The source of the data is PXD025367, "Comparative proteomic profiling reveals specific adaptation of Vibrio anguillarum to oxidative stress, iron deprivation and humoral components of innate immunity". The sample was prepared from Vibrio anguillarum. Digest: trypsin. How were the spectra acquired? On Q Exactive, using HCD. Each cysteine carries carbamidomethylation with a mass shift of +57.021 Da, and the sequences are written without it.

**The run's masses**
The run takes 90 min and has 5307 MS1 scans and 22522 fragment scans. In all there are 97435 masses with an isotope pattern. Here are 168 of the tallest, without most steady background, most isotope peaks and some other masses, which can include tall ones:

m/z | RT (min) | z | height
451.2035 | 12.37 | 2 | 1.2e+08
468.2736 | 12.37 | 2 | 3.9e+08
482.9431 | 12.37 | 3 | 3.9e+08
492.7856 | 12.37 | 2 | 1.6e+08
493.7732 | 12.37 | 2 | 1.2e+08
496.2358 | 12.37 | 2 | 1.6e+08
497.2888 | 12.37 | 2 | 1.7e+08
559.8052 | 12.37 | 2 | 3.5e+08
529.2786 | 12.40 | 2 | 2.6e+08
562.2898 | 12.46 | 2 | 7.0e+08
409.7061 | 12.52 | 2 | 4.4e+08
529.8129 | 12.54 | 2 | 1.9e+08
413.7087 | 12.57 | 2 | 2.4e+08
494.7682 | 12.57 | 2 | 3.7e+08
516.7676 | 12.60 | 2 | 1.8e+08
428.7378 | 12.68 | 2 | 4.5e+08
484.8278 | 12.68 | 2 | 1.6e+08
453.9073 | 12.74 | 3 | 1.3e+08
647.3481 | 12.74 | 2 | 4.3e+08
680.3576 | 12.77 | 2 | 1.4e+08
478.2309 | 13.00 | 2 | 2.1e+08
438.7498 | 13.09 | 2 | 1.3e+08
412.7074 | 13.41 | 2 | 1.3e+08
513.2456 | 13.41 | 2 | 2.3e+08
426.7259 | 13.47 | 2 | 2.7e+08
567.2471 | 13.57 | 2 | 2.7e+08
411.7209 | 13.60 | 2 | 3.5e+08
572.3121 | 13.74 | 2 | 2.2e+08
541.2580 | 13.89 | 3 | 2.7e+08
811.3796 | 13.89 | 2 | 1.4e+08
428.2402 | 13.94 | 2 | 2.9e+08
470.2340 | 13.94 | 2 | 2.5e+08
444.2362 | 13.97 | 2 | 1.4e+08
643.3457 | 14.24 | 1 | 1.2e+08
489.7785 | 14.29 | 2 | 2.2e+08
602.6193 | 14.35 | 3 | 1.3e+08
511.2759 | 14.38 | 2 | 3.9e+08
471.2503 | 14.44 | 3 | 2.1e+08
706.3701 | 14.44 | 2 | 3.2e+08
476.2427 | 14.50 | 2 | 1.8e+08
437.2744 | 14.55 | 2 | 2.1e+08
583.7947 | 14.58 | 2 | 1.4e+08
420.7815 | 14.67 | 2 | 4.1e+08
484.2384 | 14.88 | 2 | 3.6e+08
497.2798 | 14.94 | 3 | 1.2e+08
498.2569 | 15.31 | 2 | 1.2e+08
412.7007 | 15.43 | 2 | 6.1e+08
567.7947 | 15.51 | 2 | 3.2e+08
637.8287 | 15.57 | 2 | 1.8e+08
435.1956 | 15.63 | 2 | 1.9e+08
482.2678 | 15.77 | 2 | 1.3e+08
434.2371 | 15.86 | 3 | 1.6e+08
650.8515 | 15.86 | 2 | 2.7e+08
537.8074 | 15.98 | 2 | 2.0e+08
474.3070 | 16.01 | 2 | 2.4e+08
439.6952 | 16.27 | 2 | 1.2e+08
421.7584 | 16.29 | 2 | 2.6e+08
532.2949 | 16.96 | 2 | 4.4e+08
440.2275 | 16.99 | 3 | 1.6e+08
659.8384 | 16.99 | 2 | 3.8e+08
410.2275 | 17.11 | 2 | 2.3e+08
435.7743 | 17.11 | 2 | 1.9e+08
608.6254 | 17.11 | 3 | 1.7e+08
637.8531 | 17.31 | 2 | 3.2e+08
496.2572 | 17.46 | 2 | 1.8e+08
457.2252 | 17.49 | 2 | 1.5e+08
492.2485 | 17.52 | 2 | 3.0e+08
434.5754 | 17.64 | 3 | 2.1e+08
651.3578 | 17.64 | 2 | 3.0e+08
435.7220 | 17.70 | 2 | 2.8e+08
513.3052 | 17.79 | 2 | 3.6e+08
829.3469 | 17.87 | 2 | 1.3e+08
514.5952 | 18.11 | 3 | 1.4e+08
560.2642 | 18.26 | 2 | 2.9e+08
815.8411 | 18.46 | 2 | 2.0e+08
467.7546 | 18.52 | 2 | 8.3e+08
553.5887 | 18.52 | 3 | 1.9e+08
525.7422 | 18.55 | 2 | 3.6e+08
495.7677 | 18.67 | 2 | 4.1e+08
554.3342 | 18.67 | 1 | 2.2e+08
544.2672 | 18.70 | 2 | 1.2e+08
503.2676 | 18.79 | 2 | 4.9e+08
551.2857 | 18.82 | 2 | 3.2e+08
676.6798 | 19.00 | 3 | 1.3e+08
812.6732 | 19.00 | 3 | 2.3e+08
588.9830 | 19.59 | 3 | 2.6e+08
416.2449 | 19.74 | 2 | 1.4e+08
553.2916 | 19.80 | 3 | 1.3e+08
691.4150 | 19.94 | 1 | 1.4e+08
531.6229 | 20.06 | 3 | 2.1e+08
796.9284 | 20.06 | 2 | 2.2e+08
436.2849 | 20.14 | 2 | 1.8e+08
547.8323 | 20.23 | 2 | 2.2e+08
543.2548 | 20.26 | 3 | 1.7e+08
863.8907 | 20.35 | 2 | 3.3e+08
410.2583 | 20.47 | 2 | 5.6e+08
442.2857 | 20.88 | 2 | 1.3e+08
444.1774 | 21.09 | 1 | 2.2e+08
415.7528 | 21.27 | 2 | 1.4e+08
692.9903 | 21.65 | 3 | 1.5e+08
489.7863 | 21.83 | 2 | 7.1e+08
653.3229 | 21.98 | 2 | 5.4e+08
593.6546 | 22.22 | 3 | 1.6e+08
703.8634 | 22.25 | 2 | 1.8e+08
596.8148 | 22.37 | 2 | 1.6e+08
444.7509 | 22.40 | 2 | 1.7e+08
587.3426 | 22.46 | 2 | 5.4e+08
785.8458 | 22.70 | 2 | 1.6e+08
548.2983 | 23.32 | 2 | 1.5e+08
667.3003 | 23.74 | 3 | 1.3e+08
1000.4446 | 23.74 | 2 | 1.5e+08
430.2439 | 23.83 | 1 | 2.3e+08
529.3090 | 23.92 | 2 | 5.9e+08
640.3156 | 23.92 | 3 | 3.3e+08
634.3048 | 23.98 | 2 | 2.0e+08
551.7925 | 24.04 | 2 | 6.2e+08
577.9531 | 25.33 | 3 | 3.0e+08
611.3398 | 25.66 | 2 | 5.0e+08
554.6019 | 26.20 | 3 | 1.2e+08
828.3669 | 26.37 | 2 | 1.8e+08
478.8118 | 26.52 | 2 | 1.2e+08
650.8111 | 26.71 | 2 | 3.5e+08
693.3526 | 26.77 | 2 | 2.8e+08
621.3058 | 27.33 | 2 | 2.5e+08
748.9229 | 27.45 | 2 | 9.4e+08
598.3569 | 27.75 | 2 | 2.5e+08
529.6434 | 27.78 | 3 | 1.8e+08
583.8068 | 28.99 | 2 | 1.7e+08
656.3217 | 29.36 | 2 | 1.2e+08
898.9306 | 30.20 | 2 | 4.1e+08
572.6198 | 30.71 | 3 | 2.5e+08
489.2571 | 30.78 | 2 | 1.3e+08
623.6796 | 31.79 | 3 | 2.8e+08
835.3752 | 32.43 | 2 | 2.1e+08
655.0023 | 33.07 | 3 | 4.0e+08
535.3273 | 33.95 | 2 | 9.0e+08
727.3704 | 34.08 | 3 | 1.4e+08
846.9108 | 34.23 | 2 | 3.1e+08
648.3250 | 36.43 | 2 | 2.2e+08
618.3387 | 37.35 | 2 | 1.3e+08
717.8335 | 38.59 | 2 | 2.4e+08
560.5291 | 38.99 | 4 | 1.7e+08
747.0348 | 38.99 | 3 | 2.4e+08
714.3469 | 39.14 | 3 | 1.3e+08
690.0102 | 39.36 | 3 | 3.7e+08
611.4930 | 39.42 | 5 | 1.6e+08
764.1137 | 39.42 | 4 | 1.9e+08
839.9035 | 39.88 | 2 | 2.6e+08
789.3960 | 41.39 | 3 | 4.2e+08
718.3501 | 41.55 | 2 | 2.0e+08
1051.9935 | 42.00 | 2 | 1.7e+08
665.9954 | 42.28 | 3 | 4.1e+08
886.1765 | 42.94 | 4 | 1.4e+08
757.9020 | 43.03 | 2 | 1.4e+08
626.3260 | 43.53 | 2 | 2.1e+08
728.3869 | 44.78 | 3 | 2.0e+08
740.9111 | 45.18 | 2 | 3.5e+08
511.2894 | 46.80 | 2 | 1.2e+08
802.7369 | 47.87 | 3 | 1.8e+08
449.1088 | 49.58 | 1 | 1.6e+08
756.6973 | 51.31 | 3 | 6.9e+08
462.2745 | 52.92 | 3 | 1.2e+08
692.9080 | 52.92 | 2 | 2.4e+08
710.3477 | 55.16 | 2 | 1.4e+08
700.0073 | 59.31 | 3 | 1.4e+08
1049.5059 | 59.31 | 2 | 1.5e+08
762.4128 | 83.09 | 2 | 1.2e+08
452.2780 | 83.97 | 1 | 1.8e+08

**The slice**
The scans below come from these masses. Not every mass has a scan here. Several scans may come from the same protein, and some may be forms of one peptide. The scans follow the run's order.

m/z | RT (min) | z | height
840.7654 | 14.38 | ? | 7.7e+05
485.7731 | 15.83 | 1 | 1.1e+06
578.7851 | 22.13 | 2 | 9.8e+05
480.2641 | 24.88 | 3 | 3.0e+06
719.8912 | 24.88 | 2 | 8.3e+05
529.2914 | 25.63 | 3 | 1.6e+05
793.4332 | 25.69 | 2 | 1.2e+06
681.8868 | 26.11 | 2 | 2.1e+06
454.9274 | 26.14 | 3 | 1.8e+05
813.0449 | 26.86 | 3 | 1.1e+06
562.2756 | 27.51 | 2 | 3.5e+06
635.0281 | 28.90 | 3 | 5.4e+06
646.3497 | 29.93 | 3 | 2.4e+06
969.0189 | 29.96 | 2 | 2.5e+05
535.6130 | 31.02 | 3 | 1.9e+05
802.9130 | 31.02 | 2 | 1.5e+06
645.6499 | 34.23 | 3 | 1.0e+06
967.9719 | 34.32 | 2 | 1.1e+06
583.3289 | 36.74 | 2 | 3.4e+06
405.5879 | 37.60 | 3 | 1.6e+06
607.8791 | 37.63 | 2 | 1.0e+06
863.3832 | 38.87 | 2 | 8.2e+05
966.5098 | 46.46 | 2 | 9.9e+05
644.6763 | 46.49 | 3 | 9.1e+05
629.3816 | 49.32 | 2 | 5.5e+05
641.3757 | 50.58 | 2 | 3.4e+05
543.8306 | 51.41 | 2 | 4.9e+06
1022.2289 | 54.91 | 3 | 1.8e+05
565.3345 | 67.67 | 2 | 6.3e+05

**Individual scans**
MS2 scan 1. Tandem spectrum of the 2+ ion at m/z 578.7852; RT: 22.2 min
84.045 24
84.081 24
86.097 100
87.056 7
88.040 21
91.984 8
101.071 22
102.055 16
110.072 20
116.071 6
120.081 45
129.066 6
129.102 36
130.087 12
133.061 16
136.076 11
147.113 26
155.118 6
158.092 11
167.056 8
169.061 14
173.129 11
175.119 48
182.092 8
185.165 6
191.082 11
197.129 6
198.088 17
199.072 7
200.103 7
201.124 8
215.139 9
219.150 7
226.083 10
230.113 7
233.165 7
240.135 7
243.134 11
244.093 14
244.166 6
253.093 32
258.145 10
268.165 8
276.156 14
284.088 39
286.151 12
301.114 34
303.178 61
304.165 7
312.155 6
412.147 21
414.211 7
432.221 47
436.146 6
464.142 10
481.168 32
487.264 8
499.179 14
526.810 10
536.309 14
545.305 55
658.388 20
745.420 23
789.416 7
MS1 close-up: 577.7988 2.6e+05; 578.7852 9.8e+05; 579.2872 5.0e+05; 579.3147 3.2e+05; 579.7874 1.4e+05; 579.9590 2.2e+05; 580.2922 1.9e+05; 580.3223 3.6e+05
Plausible peptides:
  [-17.0265]-QGDQSLLEQR | 0.99
Protein: Periplasmic chaperone PpiD (EAY07_00600, A0AAW4ASD5)
Assignments: 84.045 -> a1 | 86.097 -> imm. L/I | 88.040 -> imm. D | 101.071 -> imm. Q | 102.055 -> imm. E | 158.092 -> y1-NH3 | 169.061 -> b2 | 173.129 -> int(SL-CO) | 175.119 -> y1 | 201.124 -> int(SL) | 215.139 -> int(LE-CO) | 243.134 -> int(LE) | 244.093 -> int(DQ) | 284.088 -> b3 | 286.151 -> y2-NH3 | 301.114 -> int(GDQ) | 303.178 -> y2 | 412.147 -> b4 | 414.211 -> y3-H2O | 432.221 -> y3 | 481.168 -> b5-H2O | 499.179 -> b5 | 545.305 -> y4 | 658.388 -> y5 | 745.420 -> y6

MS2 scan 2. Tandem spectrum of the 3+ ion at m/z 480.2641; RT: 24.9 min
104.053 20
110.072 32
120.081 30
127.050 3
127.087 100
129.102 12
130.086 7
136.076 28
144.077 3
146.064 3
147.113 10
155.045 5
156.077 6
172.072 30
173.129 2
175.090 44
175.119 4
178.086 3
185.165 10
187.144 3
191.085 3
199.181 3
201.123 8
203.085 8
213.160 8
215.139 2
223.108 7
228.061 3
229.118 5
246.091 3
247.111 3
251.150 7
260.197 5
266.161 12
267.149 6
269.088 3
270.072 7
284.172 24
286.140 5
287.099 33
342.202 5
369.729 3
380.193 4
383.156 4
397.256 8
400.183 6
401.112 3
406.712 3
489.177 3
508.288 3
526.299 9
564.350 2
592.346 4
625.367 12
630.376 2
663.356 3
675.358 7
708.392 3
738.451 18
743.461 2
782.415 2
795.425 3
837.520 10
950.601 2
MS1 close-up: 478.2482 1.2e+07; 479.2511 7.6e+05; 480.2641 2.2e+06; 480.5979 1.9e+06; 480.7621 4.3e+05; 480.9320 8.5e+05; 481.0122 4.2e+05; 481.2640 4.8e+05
Plausible peptides:
  AMNGDIVLVELHK | 0.99
Protein: Periplasmic chaperone PpiD (EAY07_00600, A0AAW4ASD5)
Assignments: 104.053 -> imm. M | 110.072 -> imm. H | 129.102 -> y1-H2O | 130.086 -> y1-NH3 | 147.113 -> y1 | 175.090 -> a2 | 203.085 -> b2 | 266.161 -> y2-H2O | 284.172 -> y2 | 286.140 -> int(GDI) | 287.099 -> int(NGD) | 342.202 -> int(LVE) | 369.729 -> y6++ | 380.193 -> int(ELH) | 397.256 -> y3 | 400.183 -> int(NGDI) | 489.177 -> b5 | 508.288 -> y4-H2O | 526.299 -> y4 | 625.367 -> y5 | 738.451 -> y6 | 837.520 -> y7 | 950.601 -> y8

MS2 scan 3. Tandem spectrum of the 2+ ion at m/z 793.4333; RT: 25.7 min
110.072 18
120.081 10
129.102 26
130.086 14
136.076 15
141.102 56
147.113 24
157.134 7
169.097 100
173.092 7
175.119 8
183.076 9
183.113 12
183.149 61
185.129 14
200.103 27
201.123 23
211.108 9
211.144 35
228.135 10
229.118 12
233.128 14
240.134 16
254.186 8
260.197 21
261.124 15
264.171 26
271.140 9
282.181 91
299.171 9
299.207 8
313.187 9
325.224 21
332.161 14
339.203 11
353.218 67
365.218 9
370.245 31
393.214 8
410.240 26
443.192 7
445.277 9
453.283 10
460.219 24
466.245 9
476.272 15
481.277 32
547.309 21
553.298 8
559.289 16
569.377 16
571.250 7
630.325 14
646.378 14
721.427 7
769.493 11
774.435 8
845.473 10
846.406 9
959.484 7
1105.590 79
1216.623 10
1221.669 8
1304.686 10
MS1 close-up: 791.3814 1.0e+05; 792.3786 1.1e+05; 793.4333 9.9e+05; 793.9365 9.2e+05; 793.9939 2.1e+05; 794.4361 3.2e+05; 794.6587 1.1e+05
Plausible peptides:
  APIAQPYAQVASEIK | 0.99
Protein: Periplasmic chaperone PpiD (EAY07_00600, A0AAW4ASD5)
Assignments: 129.102 -> y1-H2O | 130.086 -> y1-NH3 | 136.076 -> imm. Y | 141.102 -> a2 | 147.113 -> y1 | 157.134 -> int(IA-CO) | 169.097 -> b2 | 183.149 -> int(PI-CO) | 185.129 -> int(IA) | 200.103 -> int(AQ) | 211.144 -> int(PI) | 228.135 -> int(QV) | 233.128 -> int(PY-CO) | 254.186 -> a3 | 260.197 -> y2 | 261.124 -> int(PY) | 264.171 -> b3-H2O | 282.181 -> b3 | 299.171 -> int(AQV) | 313.187 -> int(IAQ) | 325.224 -> a4 | 332.161 -> int(PYA) | 353.218 -> b4 | 410.240 -> int(PIAQ) | 453.283 -> a5 | 460.219 -> int(AQPY) | 476.272 -> y4 | 481.277 -> b5 | 547.309 -> y5 | 553.298 -> y10++ | 559.289 -> int(PYAQV) | 630.325 -> int(PYAQVA) | 646.378 -> y6 | 774.435 -> y7 | 845.473 -> y8 | 1105.590 -> y10 | 1216.623 -> y11-NH3 | 1304.686 -> y12

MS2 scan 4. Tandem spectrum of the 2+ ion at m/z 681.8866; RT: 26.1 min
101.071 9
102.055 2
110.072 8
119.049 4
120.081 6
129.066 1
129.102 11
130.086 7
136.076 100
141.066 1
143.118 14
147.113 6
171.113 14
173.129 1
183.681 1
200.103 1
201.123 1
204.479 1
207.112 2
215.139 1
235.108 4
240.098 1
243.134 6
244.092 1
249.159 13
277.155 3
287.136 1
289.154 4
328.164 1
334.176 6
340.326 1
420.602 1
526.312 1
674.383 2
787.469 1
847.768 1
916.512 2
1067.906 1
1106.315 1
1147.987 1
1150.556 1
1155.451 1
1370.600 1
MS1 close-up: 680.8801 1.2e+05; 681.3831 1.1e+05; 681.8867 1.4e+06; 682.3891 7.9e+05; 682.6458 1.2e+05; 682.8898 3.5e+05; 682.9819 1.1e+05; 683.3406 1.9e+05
Plausible peptides:
  VAYIELSAQQLK | 0.90
Protein: Periplasmic chaperone PpiD (EAY07_00600, A0AAW4ASD5)
Assignments: 101.071 -> imm. Q | 102.055 -> imm. E | 129.102 -> y1-H2O | 130.086 -> y1-NH3 | 136.076 -> imm. Y | 143.118 -> a2 | 147.113 -> y1 | 171.113 -> b2 | 173.129 -> int(LS-CO) | 200.103 -> int(AQ) | 201.123 -> int(LS) | 207.112 -> int(AY-CO) | 215.139 -> int(IE-CO) | 235.108 -> int(AY) | 243.134 -> int(IE) | 249.159 -> int(YI-CO) | 277.155 -> int(YI) | 287.136 -> int(SAQ) | 328.164 -> int(AQQ) | 334.176 -> b3 | 674.383 -> y6 | 787.469 -> y7 | 916.512 -> y8

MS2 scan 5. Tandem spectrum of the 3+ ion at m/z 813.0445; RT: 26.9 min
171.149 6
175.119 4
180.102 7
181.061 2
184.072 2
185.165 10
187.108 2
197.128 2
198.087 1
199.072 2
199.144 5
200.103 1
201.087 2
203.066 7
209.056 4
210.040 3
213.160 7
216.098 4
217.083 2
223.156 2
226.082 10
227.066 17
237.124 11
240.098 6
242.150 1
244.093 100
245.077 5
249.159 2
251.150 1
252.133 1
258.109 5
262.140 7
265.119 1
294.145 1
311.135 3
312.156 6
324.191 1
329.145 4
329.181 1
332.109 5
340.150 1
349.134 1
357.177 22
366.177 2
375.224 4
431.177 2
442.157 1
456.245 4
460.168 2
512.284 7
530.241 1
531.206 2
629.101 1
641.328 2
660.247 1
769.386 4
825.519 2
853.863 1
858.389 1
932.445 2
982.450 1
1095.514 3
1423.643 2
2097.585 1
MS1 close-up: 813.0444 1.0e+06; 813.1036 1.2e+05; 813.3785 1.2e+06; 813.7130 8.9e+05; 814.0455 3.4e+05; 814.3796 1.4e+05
Plausible peptides:
  DQIVVSDEQAEQYYQEHLDK | 0.99
Protein: Periplasmic chaperone PpiD (EAY07_00600, A0AAW4ASD5)
Assignments: 171.149 -> int(VV-CO) | 185.165 -> int(IV-CO) | 187.108 -> int(VS) | 199.144 -> int(VV) | 200.103 -> int(QA) | 201.087 -> int(AE) | 203.066 -> int(SD) | 213.160 -> int(IV) | 216.098 -> a2 | 217.083 -> int(DE-CO) | 223.156 -> int(HL-CO) | 226.082 -> b2-H2O | 227.066 -> b2-NH3 | 240.098 -> int(EQ-H2O) | 242.150 -> int(QI) | 244.093 -> b2 | 245.077 -> int(DE) | 251.150 -> int(HL) | 258.109 -> int(EQ) | 262.140 -> y2 | 311.135 -> int(EQA-H2O) | 329.145 -> int(EQA) | 329.181 -> a3 | 332.109 -> int(SDE) | 340.150 -> b3-NH3 | 357.177 -> b3 | 366.177 -> int(HLD) | 375.224 -> y3 | 431.177 -> int(VSDE) | 456.245 -> b4 | 460.168 -> int(SDEQ) | 512.284 -> y4 | 641.328 -> y5 | 769.386 -> y6 | 932.445 -> y7 | 982.450 -> y16-H2O++ | 1095.514 -> y8 | 1423.643 -> y11

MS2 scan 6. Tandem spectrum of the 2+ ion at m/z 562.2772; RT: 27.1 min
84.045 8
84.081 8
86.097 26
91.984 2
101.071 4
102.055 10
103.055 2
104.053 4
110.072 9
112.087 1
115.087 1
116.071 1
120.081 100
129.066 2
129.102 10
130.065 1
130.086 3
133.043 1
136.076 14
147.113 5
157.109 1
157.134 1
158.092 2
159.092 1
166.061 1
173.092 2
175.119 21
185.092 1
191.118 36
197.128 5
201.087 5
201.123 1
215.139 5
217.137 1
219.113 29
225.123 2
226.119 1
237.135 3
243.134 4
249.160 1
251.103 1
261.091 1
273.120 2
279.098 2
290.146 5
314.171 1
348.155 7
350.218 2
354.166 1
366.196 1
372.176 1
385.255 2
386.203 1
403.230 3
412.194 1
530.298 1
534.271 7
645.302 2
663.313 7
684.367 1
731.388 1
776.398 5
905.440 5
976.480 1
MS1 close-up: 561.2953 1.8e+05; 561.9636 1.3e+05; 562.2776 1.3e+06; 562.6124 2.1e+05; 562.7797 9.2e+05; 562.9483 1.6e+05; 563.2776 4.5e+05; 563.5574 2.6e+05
Plausible peptides:
  FAELEMIDR | 0.99
Protein: Periplasmic chaperone PpiD (EAY07_00600, A0AAW4ASD5)
Assignments: 84.045 -> imm. E-H2O | 86.097 -> imm. L/I | 102.055 -> imm. E | 104.053 -> imm. M | 112.087 -> imm. R-NH3 | 120.081 -> imm. F | 157.109 -> y1-H2O | 158.092 -> y1-NH3 | 173.092 -> int(AE-CO) | 175.119 -> y1 | 191.118 -> a2 | 201.087 -> int(AE) | 215.139 -> int(EL-CO) | 219.113 -> b2 | 225.123 -> int(EL-H2O) | 243.134 -> int(EL) | 261.091 -> int(EM) | 273.120 -> y2-NH3 | 290.146 -> y2 | 314.171 -> int(AEL) | 348.155 -> b3 | 354.166 -> int(ELE-H2O) | 372.176 -> int(ELE) | 386.203 -> y3-NH3 | 403.230 -> y3 | 534.271 -> y4 | 645.302 -> y5-H2O | 663.313 -> y5 | 776.398 -> y6 | 905.440 -> y7 | 976.480 -> y8

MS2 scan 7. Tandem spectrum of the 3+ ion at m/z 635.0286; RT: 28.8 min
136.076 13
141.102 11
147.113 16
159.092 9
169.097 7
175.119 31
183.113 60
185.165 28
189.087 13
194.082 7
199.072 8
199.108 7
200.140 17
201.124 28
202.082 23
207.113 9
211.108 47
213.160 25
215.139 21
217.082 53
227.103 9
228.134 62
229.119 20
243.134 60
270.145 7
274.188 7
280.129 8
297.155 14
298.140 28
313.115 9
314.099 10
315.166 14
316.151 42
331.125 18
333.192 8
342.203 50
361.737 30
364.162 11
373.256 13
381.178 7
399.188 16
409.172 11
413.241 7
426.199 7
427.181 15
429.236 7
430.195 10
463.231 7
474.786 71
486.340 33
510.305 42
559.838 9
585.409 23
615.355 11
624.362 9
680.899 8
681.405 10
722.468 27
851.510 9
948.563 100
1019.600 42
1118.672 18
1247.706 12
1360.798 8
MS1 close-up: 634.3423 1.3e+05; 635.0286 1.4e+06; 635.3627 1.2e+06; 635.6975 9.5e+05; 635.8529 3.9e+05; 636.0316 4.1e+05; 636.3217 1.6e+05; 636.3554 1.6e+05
Plausible peptides:
  LNSEVLEVAPEHVIVVR | 0.99
Protein: Periplasmic chaperone PpiD (EAY07_00600, A0AAW4ASD5)
Assignments: 141.102 -> int(AP-CO) | 169.097 -> int(AP) | 175.119 -> y1 | 185.165 -> int(VL-CO) | 189.087 -> int(SE-CO) | 199.072 -> int(SE-H2O) | 199.108 -> int(PE-CO) | 200.140 -> a2 | 201.124 -> int(EV-CO) | 202.082 -> int(NS) | 211.108 -> b2-NH3 | 213.160 -> int(VL) | 215.139 -> int(LE-CO) | 217.082 -> int(SE) | 227.103 -> int(PE) | 228.134 -> b2 | 229.119 -> int(EV) | 243.134 -> int(LE) | 274.188 -> y2 | 297.155 -> b3-H2O | 298.140 -> b3-NH3 | 313.115 -> int(NSE-H2O) | 315.166 -> b3 | 316.151 -> int(SEV) | 331.125 -> int(NSE) | 342.203 -> int(EVL) | 361.737 -> y6++ | 364.162 -> int(PEH) | 373.256 -> y3 | 413.241 -> int(LEVA) | 426.199 -> b4-H2O | 427.181 -> b4-NH3 | 429.236 -> int(SEVL) | 430.195 -> int(NSEV) | 463.231 -> int(PEHV) | 474.786 -> y8++ | 486.340 -> y4 | 510.305 -> y9++ | 559.838 -> y10++ | 585.409 -> y5 | 615.355 -> y11-H2O++ | 624.362 -> y11++ | 680.899 -> y12++ | 681.405 -> y12++ 13C | 722.468 -> y6 | 851.510 -> y7 | 948.563 -> y8 | 1019.600 -> y9 | 1118.672 -> y10 | 1247.706 -> y11 | 1360.798 -> y12

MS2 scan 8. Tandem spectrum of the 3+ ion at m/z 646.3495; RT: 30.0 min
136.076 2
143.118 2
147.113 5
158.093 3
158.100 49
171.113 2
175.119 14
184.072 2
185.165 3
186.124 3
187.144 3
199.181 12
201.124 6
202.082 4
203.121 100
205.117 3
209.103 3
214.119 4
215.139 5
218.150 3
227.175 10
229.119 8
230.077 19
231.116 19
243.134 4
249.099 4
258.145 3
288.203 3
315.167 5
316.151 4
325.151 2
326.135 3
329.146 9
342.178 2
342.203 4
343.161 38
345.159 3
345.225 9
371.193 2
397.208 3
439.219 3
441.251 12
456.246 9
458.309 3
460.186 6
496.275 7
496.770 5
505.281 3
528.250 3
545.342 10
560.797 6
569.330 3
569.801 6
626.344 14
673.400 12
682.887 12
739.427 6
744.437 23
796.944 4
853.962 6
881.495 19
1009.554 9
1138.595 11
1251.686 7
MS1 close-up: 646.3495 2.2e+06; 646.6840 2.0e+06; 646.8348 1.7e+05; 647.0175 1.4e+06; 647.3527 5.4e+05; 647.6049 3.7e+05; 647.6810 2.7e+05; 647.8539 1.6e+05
Plausible peptides:
  MVNDLLLEQHAQSLGLR | 0.99
Protein: Periplasmic chaperone PpiD (EAY07_00600, A0AAW4ASD5)
Assignments: 143.118 -> int(LG-CO) | 158.093 -> y1-NH3 | 171.113 -> int(LG) | 175.119 -> y1 | 186.124 -> int(VN-CO) | 199.181 -> int(LL-CO) | 201.124 -> int(SL) | 202.082 -> int(ND-CO) | 203.121 -> a2 | 209.103 -> int(HA) | 214.119 -> int(VN) | 215.139 -> int(LE-CO) | 227.175 -> int(LL) | 229.119 -> int(DL) | 230.077 -> int(ND) | 231.116 -> b2 | 243.134 -> int(LE) | 258.145 -> int(SLG) | 288.203 -> y2 | 329.146 -> int(VND) | 342.203 -> int(DLL) | 343.161 -> int(NDL) | 345.159 -> b3 | 345.225 -> y3 | 371.193 -> int(LEQ) | 441.251 -> y8++ | 456.246 -> int(NDLL) | 458.309 -> y4 | 460.186 -> b4 | 496.275 -> y9-H2O++ | 496.770 -> y9-NH3++ | 505.281 -> y9++ | 545.342 -> y5 | 560.797 -> y10-H2O++ | 569.801 -> y10++ | 626.344 -> y11++ | 673.400 -> y6 | 682.887 -> y12++ | 739.427 -> y13++ | 744.437 -> y7 | 796.944 -> y14++ | 853.962 -> y15++ | 881.495 -> y8 | 1009.554 -> y9 | 1138.595 -> y10 | 1251.686 -> y11

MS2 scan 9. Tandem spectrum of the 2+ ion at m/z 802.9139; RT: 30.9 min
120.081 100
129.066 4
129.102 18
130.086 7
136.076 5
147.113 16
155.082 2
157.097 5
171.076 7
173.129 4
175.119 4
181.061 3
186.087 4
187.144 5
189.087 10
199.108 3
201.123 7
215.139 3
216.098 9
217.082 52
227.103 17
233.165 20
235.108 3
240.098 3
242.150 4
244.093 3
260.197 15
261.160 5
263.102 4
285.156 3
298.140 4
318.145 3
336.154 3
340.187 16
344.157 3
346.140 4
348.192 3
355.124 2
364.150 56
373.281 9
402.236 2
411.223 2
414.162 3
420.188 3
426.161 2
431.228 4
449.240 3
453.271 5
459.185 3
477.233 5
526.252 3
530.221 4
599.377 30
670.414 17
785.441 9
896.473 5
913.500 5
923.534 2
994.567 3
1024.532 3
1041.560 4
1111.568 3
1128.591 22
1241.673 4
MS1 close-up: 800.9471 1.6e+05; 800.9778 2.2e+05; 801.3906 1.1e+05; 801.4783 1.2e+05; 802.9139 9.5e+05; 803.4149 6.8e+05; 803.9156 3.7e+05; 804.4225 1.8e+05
Plausible peptides:
  TDFISQQDAPEILK | 0.99
Protein: Periplasmic chaperone PpiD (EAY07_00600, A0AAW4ASD5)
Assignments: 120.081 -> imm. F | 129.102 -> y1-H2O | 130.086 -> y1-NH3 | 147.113 -> y1 | 173.129 -> int(IS-CO) | 189.087 -> a2 | 199.108 -> int(PE-CO) | 201.123 -> int(IS) | 216.098 -> int(SQ) | 217.082 -> b2 | 227.103 -> int(PE) | 233.165 -> int(FI-CO) | 235.108 -> int(DF-CO) | 244.093 -> int(QD) | 260.197 -> y2 | 261.160 -> int(FI) | 263.102 -> int(DF) | 298.140 -> int(APE) | 336.154 -> a3 | 340.187 -> int(PEI) | 344.157 -> int(SQQ) | 346.140 -> b3-H2O | 348.192 -> int(FIS) | 364.150 -> b3 | 373.281 -> y3 | 411.223 -> int(APEI) | 449.240 -> a4 | 453.271 -> int(PEIL) | 459.185 -> int(SQQD) | 477.233 -> b4 | 599.377 -> y5 | 670.414 -> y6 | 785.441 -> y7 | 896.473 -> y8-NH3 | 913.500 -> y8 | 1024.532 -> y9-NH3 | 1041.560 -> y9 | 1111.568 -> y10-NH3 | 1128.591 -> y10 | 1241.673 -> y11

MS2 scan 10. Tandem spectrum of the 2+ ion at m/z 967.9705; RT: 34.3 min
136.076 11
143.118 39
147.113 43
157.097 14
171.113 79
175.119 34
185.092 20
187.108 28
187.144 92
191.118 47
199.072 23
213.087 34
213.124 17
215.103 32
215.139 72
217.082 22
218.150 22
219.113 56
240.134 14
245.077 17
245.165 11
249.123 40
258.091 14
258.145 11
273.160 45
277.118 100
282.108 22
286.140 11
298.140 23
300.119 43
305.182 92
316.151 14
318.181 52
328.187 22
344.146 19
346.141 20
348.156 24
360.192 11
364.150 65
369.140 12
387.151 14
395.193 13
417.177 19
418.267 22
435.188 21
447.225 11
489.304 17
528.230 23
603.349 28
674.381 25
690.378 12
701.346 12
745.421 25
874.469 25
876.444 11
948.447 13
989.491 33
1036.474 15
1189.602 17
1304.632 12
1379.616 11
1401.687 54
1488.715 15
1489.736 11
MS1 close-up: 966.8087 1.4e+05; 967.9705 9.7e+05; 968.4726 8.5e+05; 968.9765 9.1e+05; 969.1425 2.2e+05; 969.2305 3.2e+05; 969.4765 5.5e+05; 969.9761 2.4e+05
Plausible peptides:
  VAFESPDSLDEAANAISAK | 0.99
Protein: Periplasmic chaperone PpiD (EAY07_00600, A0AAW4ASD5)
Assignments: 143.118 -> a2 | 147.113 -> y1 | 171.113 -> b2 | 218.150 -> y2 | 282.108 -> int(SPD-H2O) | 298.140 -> int(DSL-H2O) | 300.119 -> int(SPD) | 305.182 -> y3 | 316.151 -> int(DSL) | 318.181 -> b3 | 346.141 -> int(FES-H2O) | 348.156 -> int(AFE) | 364.150 -> int(FES) | 387.151 -> int(SPDS) | 418.267 -> y4 | 435.188 -> int(AFES) | 447.225 -> b4 | 489.304 -> y5 | 528.230 -> int(PDSLD) | 603.349 -> y6 | 674.381 -> y7 | 701.346 -> y14++ | 745.421 -> y8 | 874.469 -> y9 | 989.491 -> y10 | 1189.602 -> y12 | 1304.632 -> y13 | 1401.687 -> y14 | 1488.715 -> y15

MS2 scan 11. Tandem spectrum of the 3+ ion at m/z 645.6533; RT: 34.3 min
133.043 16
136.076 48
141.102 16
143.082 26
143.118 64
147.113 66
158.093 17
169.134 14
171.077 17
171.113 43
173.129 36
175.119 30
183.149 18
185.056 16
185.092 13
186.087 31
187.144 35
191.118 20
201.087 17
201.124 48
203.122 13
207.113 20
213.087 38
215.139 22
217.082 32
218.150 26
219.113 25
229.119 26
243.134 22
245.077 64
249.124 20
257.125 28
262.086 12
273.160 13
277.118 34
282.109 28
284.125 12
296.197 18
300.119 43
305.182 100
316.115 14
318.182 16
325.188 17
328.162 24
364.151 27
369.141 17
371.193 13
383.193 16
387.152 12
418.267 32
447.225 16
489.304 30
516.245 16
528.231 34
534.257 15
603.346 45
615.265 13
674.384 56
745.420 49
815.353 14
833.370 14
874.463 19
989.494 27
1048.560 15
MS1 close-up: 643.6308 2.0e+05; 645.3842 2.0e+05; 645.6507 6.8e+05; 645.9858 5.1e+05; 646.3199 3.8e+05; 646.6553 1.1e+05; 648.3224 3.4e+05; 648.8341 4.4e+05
The same neutral mass as scan 10, at another charge and at about the same time. The peaks in common include that scan's y3, y4, y5, y6, y7, y8, y9 and y10.
Plausible peptides:
  VAFESPDSLDEAANAISAK | 0.99
Protein: Periplasmic chaperone PpiD (EAY07_00600, A0AAW4ASD5)
Assignments: 143.118 -> a2 | 147.113 -> y1 | 171.113 -> b2 | 201.124 -> y2-NH3 | 218.150 -> y2 | 257.125 -> int(AAN) | 282.109 -> int(SPD-H2O) | 300.119 -> int(SPD) | 305.182 -> y3 | 316.115 -> int(DEA) | 318.182 -> b3 | 328.162 -> int(AANA) | 364.151 -> int(FES) | 387.152 -> int(SPDS) | 418.267 -> y4 | 447.225 -> b4 | 489.304 -> y5 | 516.245 -> b5-H2O | 528.231 -> int(PDSLD) | 534.257 -> b5 | 603.346 -> y6 | 674.384 -> y7 | 745.420 -> y8 | 815.353 -> b8-H2O | 833.370 -> b8 | 874.463 -> y9 | 989.494 -> y10

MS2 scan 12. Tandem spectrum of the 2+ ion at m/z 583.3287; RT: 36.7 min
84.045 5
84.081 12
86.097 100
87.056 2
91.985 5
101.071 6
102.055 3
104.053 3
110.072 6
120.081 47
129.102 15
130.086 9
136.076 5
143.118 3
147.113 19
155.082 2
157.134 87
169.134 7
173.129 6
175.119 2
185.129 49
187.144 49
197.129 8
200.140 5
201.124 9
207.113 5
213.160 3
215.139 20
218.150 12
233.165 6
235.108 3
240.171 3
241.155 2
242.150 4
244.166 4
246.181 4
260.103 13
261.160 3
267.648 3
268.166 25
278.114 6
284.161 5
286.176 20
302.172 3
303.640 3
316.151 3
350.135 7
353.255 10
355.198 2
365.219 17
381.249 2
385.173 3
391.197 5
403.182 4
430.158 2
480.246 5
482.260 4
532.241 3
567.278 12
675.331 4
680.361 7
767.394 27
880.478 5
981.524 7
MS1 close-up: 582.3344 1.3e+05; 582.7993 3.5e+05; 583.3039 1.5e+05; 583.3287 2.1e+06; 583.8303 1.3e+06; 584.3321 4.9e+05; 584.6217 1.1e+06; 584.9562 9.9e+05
Plausible peptides:
  ALTLSLSDFAK | 0.99
Protein: Periplasmic chaperone PpiD (EAY07_00600, A0AAW4ASD5)
Assignments: 84.081 -> imm. K-NH3 | 86.097 -> imm. L/I | 120.081 -> imm. F | 129.102 -> y1-H2O | 130.086 -> y1-NH3 | 147.113 -> y1 | 157.134 -> a2 | 185.129 -> b2 | 187.144 -> int(LT-CO) | 197.129 -> int(LT-H2O) | 200.140 -> y2-H2O | 201.124 -> y2-NH3 | 215.139 -> int(LT) | 218.150 -> y2 | 268.166 -> b3-H2O | 284.161 -> int(TLS-H2O) | 286.176 -> b3 | 302.172 -> int(TLS) | 316.151 -> int(LSD) | 350.135 -> int(SDF) | 365.219 -> y3 | 381.249 -> b4-H2O | 403.182 -> int(SLSD) | 480.246 -> y4 | 482.260 -> y9-H2O++ | 567.278 -> y5 | 680.361 -> y6 | 767.394 -> y7 | 880.478 -> y8 | 981.524 -> y9

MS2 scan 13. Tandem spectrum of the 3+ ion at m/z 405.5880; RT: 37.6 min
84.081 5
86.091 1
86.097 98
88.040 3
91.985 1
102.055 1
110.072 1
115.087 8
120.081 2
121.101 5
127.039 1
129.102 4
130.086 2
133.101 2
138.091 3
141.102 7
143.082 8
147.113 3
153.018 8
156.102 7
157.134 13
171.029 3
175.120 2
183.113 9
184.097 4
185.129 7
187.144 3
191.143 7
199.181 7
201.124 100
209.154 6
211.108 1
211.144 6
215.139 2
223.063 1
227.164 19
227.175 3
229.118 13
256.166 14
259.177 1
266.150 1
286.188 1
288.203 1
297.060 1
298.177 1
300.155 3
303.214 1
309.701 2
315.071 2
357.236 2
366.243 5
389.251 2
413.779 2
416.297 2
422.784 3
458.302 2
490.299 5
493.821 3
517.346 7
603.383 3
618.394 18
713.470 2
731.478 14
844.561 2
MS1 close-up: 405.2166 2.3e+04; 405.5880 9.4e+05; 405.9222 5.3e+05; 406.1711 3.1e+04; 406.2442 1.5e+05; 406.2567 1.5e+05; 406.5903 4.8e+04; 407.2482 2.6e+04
Plausible peptides:
  DLAAILTTLRK | 0.99
Protein: Periplasmic chaperone PpiD (EAY07_00600, A0AAW4ASD5)
Assignments: 84.081 -> imm. K-NH3 | 86.097 -> imm. L/I | 88.040 -> a1 | 115.087 -> int(AA-CO) | 129.102 -> y1-H2O | 130.086 -> y1-NH3 | 143.082 -> int(AA) | 147.113 -> y1 | 157.134 -> int(LA-CO) | 185.129 -> int(LA) | 187.144 -> int(LT-CO) | 199.181 -> int(IL-CO) | 201.124 -> a2 | 211.108 -> b2-H2O | 215.139 -> int(LT) | 227.175 -> int(IL) | 229.118 -> b2 | 256.166 -> int(LAA) | 259.177 -> y4++ | 286.188 -> y2-NH3 | 300.155 -> b3 | 303.214 -> y2 | 309.701 -> y5++ | 357.236 -> y6-H2O++ | 366.243 -> y6++ | 413.779 -> y7-H2O++ | 416.297 -> y3 | 422.784 -> y7++ | 458.302 -> y8++ | 493.821 -> y9++ | 517.346 -> y4 | 618.394 -> y5 | 713.470 -> y6-H2O | 731.478 -> y6 | 844.561 -> y7

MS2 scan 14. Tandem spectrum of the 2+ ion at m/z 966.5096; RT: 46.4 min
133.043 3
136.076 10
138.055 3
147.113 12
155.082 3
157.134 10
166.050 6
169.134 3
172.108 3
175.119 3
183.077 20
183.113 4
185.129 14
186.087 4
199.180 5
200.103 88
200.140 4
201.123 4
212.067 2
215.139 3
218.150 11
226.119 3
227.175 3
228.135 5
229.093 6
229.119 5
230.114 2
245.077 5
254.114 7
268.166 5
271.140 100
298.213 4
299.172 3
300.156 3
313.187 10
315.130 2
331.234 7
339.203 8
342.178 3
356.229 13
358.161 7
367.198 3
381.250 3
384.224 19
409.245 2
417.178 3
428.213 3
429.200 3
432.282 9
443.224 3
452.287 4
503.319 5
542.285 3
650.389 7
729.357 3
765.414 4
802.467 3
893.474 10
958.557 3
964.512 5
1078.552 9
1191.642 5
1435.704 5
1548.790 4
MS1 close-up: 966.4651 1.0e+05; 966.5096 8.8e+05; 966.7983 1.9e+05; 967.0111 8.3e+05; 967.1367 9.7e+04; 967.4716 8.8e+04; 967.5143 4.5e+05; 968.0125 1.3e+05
Plausible peptides:
  AQAILDELNAGADFATLAK | 0.99
Protein: Periplasmic chaperone PpiD (EAY07_00600, A0AAW4ASD5)
Assignments: 147.113 -> y1 | 157.134 -> int(AI-CO) | 172.108 -> a2 | 183.077 -> b2-NH3 | 185.129 -> int(AI) | 186.087 -> int(NA) | 199.180 -> int(IL-CO) | 200.103 -> b2 | 200.140 -> y2-H2O | 201.123 -> y2-NH3 | 215.139 -> int(TL) | 218.150 -> y2 | 227.175 -> int(IL) | 228.135 -> int(LN) | 229.119 -> int(LD) | 245.077 -> int(DE) | 254.114 -> b3-NH3 | 271.140 -> b3 | 298.213 -> int(AIL) | 299.172 -> int(LNA) | 313.187 -> int(QAI) | 315.130 -> int(AGAD) | 331.234 -> y3 | 356.229 -> a4 | 358.161 -> int(LDE) | 367.198 -> b4-NH3 | 384.224 -> b4 | 428.213 -> int(ELNA) | 432.282 -> y4 | 503.319 -> y5 | 650.389 -> y6 | 765.414 -> y7 | 893.474 -> y9 | 964.512 -> y10 | 1078.552 -> y11 | 1191.642 -> y12 | 1435.704 -> y14 | 1548.790 -> y15

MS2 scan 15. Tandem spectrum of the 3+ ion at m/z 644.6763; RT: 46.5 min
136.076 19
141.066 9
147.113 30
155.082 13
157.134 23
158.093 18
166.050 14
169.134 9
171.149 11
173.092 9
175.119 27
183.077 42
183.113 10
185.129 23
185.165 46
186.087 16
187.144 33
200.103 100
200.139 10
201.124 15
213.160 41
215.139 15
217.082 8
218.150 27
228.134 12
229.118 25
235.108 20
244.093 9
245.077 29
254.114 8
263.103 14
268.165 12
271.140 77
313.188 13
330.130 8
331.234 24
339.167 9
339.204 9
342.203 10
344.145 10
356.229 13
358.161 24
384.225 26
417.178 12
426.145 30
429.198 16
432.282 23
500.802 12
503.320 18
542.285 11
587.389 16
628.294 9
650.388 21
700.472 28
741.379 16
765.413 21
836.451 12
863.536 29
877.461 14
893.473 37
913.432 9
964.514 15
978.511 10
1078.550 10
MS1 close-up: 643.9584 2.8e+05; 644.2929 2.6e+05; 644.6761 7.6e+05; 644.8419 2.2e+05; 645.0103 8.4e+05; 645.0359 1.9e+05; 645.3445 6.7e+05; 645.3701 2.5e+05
The same neutral mass as scan 14, in a different charge state and at about the same time. The peaks in common include scan 14's y3, y4, y5, y6, y7, y9, y10 and y11.
Plausible peptides:
  AQAILDELNAGADFATLAK | 0.99
Protein: Periplasmic chaperone PpiD (EAY07_00600, A0AAW4ASD5)
Assignments: 147.113 -> y1 | 155.082 -> int(AT-H2O) | 157.134 -> int(AI-CO) | 158.093 -> int(NA-CO) | 173.092 -> int(AT) | 183.077 -> b2-NH3 | 185.129 -> int(AI) | 186.087 -> int(NA) | 187.144 -> int(TL-CO) | 200.103 -> b2 | 200.139 -> y2-H2O | 201.124 -> y2-NH3 | 215.139 -> int(TL) | 217.082 -> int(DE-CO) | 218.150 -> y2 | 228.134 -> int(LN) | 229.118 -> int(LD) | 235.108 -> int(DF-CO) | 244.093 -> int(GAD) | 245.077 -> int(DE) | 254.114 -> b3-NH3 | 263.103 -> int(DF) | 271.140 -> b3 | 313.188 -> int(QAI) | 331.234 -> y3 | 342.203 -> int(ILD) | 356.229 -> a4 | 358.161 -> int(LDE) | 384.225 -> b4 | 432.282 -> y4 | 503.320 -> y5 | 650.388 -> y6 | 741.379 -> b7 | 765.413 -> y7 | 836.451 -> y8 | 893.473 -> y9 | 964.514 -> y10 | 1078.550 -> y11

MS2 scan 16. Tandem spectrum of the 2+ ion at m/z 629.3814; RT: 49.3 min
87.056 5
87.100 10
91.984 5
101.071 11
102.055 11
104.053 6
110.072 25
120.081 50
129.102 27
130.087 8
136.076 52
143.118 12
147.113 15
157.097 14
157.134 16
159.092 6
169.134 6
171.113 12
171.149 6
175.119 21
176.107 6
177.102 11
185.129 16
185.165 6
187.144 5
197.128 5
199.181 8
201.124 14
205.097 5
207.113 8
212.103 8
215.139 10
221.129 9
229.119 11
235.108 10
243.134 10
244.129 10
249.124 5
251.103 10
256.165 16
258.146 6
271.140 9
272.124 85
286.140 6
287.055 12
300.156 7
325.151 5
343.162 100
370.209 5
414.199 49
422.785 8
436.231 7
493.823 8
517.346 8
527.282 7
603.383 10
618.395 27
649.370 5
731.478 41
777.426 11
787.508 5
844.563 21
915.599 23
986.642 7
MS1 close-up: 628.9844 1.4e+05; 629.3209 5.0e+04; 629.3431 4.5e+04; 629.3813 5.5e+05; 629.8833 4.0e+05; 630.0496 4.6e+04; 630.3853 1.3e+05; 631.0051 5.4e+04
Against scan 13, the neutral mass is about 43.01 Da heavier. The peaks in common include that scan's y1, y4, y5, y6, y7, y7++ and y9++. Moved by the same mass: that scan's b2 to 272.124, b3 to 343.162.
Plausible peptides:
  [+43.0058]-DLAAILTTLRK | 0.70
  something unlisted | 0.30
Protein: Periplasmic chaperone PpiD (EAY07_00600, A0AAW4ASD5), if the peptide is right
Assignments: 129.102 -> y1-H2O | 130.087 -> y1-NH3 | 147.113 -> y1 | 157.134 -> int(LA-CO) | 185.129 -> int(LA) | 187.144 -> int(LT-CO) | 197.128 -> int(LT-H2O) | 215.139 -> int(LT) | 244.129 -> a2 | 256.165 -> int(LAA) | 272.124 -> b2 | 325.151 -> b3-H2O | 343.162 -> b3 | 414.199 -> b4 | 422.785 -> y7++ | 493.823 -> y9++ | 517.346 -> y4 | 527.282 -> b5 | 618.395 -> y5 | 731.478 -> y6 | 844.563 -> y7 | 915.599 -> y8 | 986.642 -> y9

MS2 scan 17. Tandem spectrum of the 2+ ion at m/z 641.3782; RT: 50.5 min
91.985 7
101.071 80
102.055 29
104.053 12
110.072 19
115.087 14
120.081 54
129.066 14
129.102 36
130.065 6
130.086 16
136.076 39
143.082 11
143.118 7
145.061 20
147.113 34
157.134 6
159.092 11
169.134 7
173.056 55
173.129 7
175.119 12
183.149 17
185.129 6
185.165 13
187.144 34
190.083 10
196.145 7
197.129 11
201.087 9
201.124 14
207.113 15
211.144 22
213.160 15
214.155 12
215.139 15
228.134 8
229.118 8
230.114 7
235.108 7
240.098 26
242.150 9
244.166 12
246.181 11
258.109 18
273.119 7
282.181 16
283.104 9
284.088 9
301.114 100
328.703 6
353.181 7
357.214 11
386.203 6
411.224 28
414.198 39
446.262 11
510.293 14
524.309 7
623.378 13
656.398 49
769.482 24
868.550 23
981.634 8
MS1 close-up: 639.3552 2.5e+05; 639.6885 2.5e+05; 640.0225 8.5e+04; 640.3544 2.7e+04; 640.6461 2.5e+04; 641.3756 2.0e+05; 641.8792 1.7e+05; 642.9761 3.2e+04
Plausible peptides:
  [+43.0058]-EQIVLPLAEVK | 0.90
Protein: Periplasmic chaperone PpiD (EAY07_00600, A0AAW4ASD5)
Assignments: 101.071 -> imm. Q | 102.055 -> imm. E | 129.102 -> y1-H2O | 130.086 -> y1-NH3 | 145.061 -> a1 | 147.113 -> y1 | 173.056 -> b1 | 246.181 -> y2 | 273.119 -> a2 | 282.181 -> int(PLA) | 283.104 -> b2-H2O | 284.088 -> b2-NH3 | 301.114 -> b2 | 328.703 -> y6++ | 357.214 -> y3-H2O | 386.203 -> a3 | 411.224 -> int(PLAE) | 414.198 -> b3 | 446.262 -> y4 | 510.293 -> int(PLAEV) | 656.398 -> y6 | 769.482 -> y7 | 868.550 -> y8 | 981.634 -> y9

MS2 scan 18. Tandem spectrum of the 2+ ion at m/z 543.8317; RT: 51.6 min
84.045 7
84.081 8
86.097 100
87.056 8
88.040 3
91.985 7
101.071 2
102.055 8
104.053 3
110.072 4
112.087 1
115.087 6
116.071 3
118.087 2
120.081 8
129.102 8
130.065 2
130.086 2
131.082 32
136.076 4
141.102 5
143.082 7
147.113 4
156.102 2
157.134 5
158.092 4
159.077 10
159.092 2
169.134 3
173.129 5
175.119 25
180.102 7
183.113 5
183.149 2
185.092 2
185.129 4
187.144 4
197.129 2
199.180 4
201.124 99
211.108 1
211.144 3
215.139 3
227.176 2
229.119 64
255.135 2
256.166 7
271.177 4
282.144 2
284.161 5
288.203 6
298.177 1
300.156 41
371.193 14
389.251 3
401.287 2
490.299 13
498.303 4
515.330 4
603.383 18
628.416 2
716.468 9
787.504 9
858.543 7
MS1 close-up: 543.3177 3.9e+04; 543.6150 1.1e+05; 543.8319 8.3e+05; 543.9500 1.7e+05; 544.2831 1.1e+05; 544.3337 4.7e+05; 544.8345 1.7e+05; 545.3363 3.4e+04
Relative to scan 13, this peptide measures about 128.09 Da lighter. Recurring here: scan 13's b2 and b3. Shifted by that mass: that scan's y2 to 175.119 (y1 here), y3 to 288.203 (y2 here), y4 to 389.251 (y3 here), y5 to 490.299 (y4 here), y6 to 603.383 (y5 here).
Plausible peptides:
  DLAAILTTLR | 0.99
Protein: Periplasmic chaperone PpiD (EAY07_00600, A0AAW4ASD5)
Assignments: 86.097 -> imm. L/I | 88.040 -> a1 | 112.087 -> imm. R-NH3 | 115.087 -> int(AA-CO) | 143.082 -> int(AA) | 157.134 -> int(LA-CO) | 158.092 -> y1-NH3 | 175.119 -> y1 | 185.129 -> int(LA) | 187.144 -> int(LT-CO) | 197.129 -> int(LT-H2O) | 199.180 -> int(IL-CO) | 201.124 -> a2 | 211.108 -> b2-H2O | 215.139 -> int(LT) | 227.176 -> int(IL) | 229.119 -> b2 | 256.166 -> int(LAA) | 271.177 -> y2-NH3 | 282.144 -> b3-H2O | 288.203 -> y2 | 300.156 -> b3 | 371.193 -> b4 | 389.251 -> y3 | 490.299 -> y4 | 603.383 -> y5 | 716.468 -> y6 | 787.504 -> y7 | 858.543 -> y8

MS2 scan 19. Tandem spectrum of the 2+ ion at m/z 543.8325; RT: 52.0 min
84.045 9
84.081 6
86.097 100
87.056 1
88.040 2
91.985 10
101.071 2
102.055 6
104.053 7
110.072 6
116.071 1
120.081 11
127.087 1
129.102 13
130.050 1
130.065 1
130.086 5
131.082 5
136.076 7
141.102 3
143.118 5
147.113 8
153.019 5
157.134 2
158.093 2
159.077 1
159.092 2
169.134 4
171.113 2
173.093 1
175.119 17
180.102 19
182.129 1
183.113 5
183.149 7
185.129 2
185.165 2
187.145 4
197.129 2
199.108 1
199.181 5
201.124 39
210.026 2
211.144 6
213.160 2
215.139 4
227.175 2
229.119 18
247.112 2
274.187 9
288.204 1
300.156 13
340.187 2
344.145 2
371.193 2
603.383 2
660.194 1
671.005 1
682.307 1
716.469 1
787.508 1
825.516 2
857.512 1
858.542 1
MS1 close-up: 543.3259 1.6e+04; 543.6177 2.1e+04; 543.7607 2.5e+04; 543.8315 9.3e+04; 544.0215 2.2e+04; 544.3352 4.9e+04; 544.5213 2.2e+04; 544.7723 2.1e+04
The same precursor as scan 18 and at about the same time. Recurring here: scan 18's b3, b4, y1, y2, y5, y6, y7 and y8.
Plausible peptides:
  DLAAILTTLR | 0.99
Protein: Periplasmic chaperone PpiD (EAY07_00600, A0AAW4ASD5)
Assignments: 86.097 -> imm. L/I | 88.040 -> a1 | 157.134 -> int(LA-CO) | 158.093 -> y1-NH3 | 175.119 -> y1 | 185.129 -> int(LA) | 187.145 -> int(LT-CO) | 197.129 -> int(LT-H2O) | 199.181 -> int(IL-CO) | 201.124 -> a2 | 215.139 -> int(LT) | 227.175 -> int(IL) | 229.119 -> b2 | 288.204 -> y2 | 300.156 -> b3 | 371.193 -> b4 | 603.383 -> y5 | 716.469 -> y6 | 787.508 -> y7 | 858.542 -> y8

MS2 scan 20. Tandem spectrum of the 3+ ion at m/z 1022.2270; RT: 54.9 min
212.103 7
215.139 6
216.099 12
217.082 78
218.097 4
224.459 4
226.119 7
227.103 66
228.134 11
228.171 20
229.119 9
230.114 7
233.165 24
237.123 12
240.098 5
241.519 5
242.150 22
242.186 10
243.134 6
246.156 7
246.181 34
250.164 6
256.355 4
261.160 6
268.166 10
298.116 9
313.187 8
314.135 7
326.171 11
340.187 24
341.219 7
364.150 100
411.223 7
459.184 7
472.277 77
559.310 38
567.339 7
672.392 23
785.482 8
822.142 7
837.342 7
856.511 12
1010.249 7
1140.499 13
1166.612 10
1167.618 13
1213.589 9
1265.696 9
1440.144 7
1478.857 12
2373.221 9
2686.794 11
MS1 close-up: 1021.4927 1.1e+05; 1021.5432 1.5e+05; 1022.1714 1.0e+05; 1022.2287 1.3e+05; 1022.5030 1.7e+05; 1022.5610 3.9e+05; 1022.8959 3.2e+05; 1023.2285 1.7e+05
Plausible peptides:
  TDFISQQDAPEILKNPAVLQAILSPEVK | 0.90
Protein: Periplasmic chaperone PpiD (EAY07_00600, A0AAW4ASD5)
Assignments: 212.103 -> int(NP) | 215.139 -> int(EI-CO) | 216.099 -> int(SQ) | 217.082 -> b2 | 227.103 -> int(PE) | 228.171 -> y2-H2O | 229.119 -> int(EV) | 233.165 -> int(FI-CO) | 242.150 -> int(LQ) | 242.186 -> int(LK) | 243.134 -> int(EI) | 246.181 -> y2 | 261.160 -> int(FI) | 268.166 -> int(PAV) | 313.187 -> int(LQA) | 314.135 -> int(SPE) | 326.171 -> int(PEV) | 340.187 -> int(PEI) | 341.219 -> int(VLQ) | 364.150 -> b3 | 411.223 -> int(APEI) | 459.184 -> int(SQQD) | 472.277 -> y4 | 559.310 -> y5 | 672.392 -> y6 | 785.482 -> y7 | 856.511 -> y8 | 1478.857 -> y14
Another precursor seems to contribute: TYDADRDGFVISGGGGMVVVEELEHALAR [z=3] - 246.156 -> y2 | 567.339 -> y5 | 837.342 -> b7 | 1140.499 -> b10 | 1166.612 -> y10

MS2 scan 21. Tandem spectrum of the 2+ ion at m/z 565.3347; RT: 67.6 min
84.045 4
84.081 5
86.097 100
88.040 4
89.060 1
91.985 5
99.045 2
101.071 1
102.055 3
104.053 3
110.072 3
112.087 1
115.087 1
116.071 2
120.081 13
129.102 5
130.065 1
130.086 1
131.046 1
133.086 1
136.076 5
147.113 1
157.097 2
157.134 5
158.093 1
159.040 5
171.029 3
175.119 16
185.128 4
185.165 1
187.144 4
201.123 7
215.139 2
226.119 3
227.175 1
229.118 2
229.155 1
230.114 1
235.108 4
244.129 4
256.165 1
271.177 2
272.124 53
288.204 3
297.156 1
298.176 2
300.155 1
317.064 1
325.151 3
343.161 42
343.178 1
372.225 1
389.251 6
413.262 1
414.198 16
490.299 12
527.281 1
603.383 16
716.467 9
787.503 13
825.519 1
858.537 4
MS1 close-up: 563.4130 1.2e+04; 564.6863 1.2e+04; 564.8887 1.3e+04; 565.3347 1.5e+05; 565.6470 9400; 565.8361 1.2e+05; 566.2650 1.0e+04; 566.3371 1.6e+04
Relative to scan 19, this peptide measures about 43.00 Da heavier. Shared peaks include scan 19's y1, y2, y5, y6, y7 and y8. Moved by the same mass: that scan's b2 to 272.124, b3 to 343.161, b4 to 414.198.
Plausible peptides:
  [+43.0058]-DLAAILTTLR | 0.90
Protein: Periplasmic chaperone PpiD (EAY07_00600, A0AAW4ASD5)
Assignments: 86.097 -> imm. L/I | 88.040 -> imm. D | 112.087 -> imm. R-NH3 | 131.046 -> a1 | 157.134 -> int(LA-CO) | 158.093 -> y1-NH3 | 159.040 -> b1 | 175.119 -> y1 | 185.128 -> int(LA) | 187.144 -> int(LT-CO) | 215.139 -> int(LT) | 227.175 -> int(IL) | 244.129 -> a2 | 256.165 -> int(LAA) | 271.177 -> y2-NH3 | 272.124 -> b2 | 288.204 -> y2 | 325.151 -> b3-H2O | 343.161 -> b3 | 372.225 -> y3-NH3 | 389.251 -> y3 | 414.198 -> b4 | 490.299 -> y4 | 527.281 -> b5 | 603.383 -> y5 | 716.467 -> y6 | 787.503 -> y7 | 858.537 -> y8

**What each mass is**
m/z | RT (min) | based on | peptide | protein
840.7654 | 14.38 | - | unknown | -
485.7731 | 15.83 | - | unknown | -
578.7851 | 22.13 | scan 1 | [-17.0265]-QGDQSLLEQR | Periplasmic chaperone PpiD (A0AAW4ASD5)
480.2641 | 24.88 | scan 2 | AMNGDIVLVELHK | Periplasmic chaperone PpiD (A0AAW4ASD5)
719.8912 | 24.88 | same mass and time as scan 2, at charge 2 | AMNGDIVLVELHK | Periplasmic chaperone PpiD (A0AAW4ASD5)
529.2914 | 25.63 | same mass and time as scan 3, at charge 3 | APIAQPYAQVASEIK | Periplasmic chaperone PpiD (A0AAW4ASD5)
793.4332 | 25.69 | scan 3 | APIAQPYAQVASEIK | Periplasmic chaperone PpiD (A0AAW4ASD5)
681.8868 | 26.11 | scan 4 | VAYIELSAQQLK | Periplasmic chaperone PpiD (A0AAW4ASD5)
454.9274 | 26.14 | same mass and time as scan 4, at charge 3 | VAYIELSAQQLK | Periplasmic chaperone PpiD (A0AAW4ASD5)
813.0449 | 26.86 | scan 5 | DQIVVSDEQAEQYYQEHLDK | Periplasmic chaperone PpiD (A0AAW4ASD5)
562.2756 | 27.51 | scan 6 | FAELEMIDR | Periplasmic chaperone PpiD (A0AAW4ASD5)
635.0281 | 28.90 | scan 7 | LNSEVLEVAPEHVIVVR | Periplasmic chaperone PpiD (A0AAW4ASD5)
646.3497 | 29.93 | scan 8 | MVNDLLLEQHAQSLGLR | Periplasmic chaperone PpiD (A0AAW4ASD5)
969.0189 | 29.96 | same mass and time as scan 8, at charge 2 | MVNDLLLEQHAQSLGLR | Periplasmic chaperone PpiD (A0AAW4ASD5)
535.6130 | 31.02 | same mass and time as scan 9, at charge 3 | TDFISQQDAPEILK | Periplasmic chaperone PpiD (A0AAW4ASD5)
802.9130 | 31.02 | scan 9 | TDFISQQDAPEILK | Periplasmic chaperone PpiD (A0AAW4ASD5)
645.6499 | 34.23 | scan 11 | VAFESPDSLDEAANAISAK | Periplasmic chaperone PpiD (A0AAW4ASD5)
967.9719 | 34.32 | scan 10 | VAFESPDSLDEAANAISAK | Periplasmic chaperone PpiD (A0AAW4ASD5)
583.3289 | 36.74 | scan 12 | ALTLSLSDFAK | Periplasmic chaperone PpiD (A0AAW4ASD5)
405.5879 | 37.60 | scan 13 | DLAAILTTLRK | Periplasmic chaperone PpiD (A0AAW4ASD5)
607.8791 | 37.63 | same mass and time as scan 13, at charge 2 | DLAAILTTLRK | Periplasmic chaperone PpiD (A0AAW4ASD5)
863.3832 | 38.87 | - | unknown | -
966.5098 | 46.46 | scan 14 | AQAILDELNAGADFATLAK | Periplasmic chaperone PpiD (A0AAW4ASD5)
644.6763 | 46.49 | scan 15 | AQAILDELNAGADFATLAK | Periplasmic chaperone PpiD (A0AAW4ASD5)
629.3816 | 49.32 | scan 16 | [+43.0058]-DLAAILTTLRK (uncertain) | Periplasmic chaperone PpiD (A0AAW4ASD5), if the peptide is right
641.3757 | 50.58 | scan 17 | [+43.0058]-EQIVLPLAEVK | Periplasmic chaperone PpiD (A0AAW4ASD5)
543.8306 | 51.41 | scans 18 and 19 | DLAAILTTLR | Periplasmic chaperone PpiD (A0AAW4ASD5)
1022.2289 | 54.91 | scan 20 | TDFISQQDAPEILKNPAVLQAILSPEVK | Periplasmic chaperone PpiD (A0AAW4ASD5)
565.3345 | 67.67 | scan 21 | [+43.0058]-DLAAILTTLR | Periplasmic chaperone PpiD (A0AAW4ASD5)

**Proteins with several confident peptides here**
- Scans 1, 2, 3, 4, 5, 6, 7, 8, 9, 10, 11, 12, 13, 14, 15, 17, 18, 19, 20 and 21: 16 peptides of Periplasmic chaperone PpiD (EAY07_00600, A0AAW4ASD5). These scans cover residues 95-111, 195-205, 233-264, 286-304, 364-378, 400-418, 422-449, 453-469, 475-485, 514-523, 527-535, 561-573 and 600-610 of its 621 residues. Scan 16 may belong here too.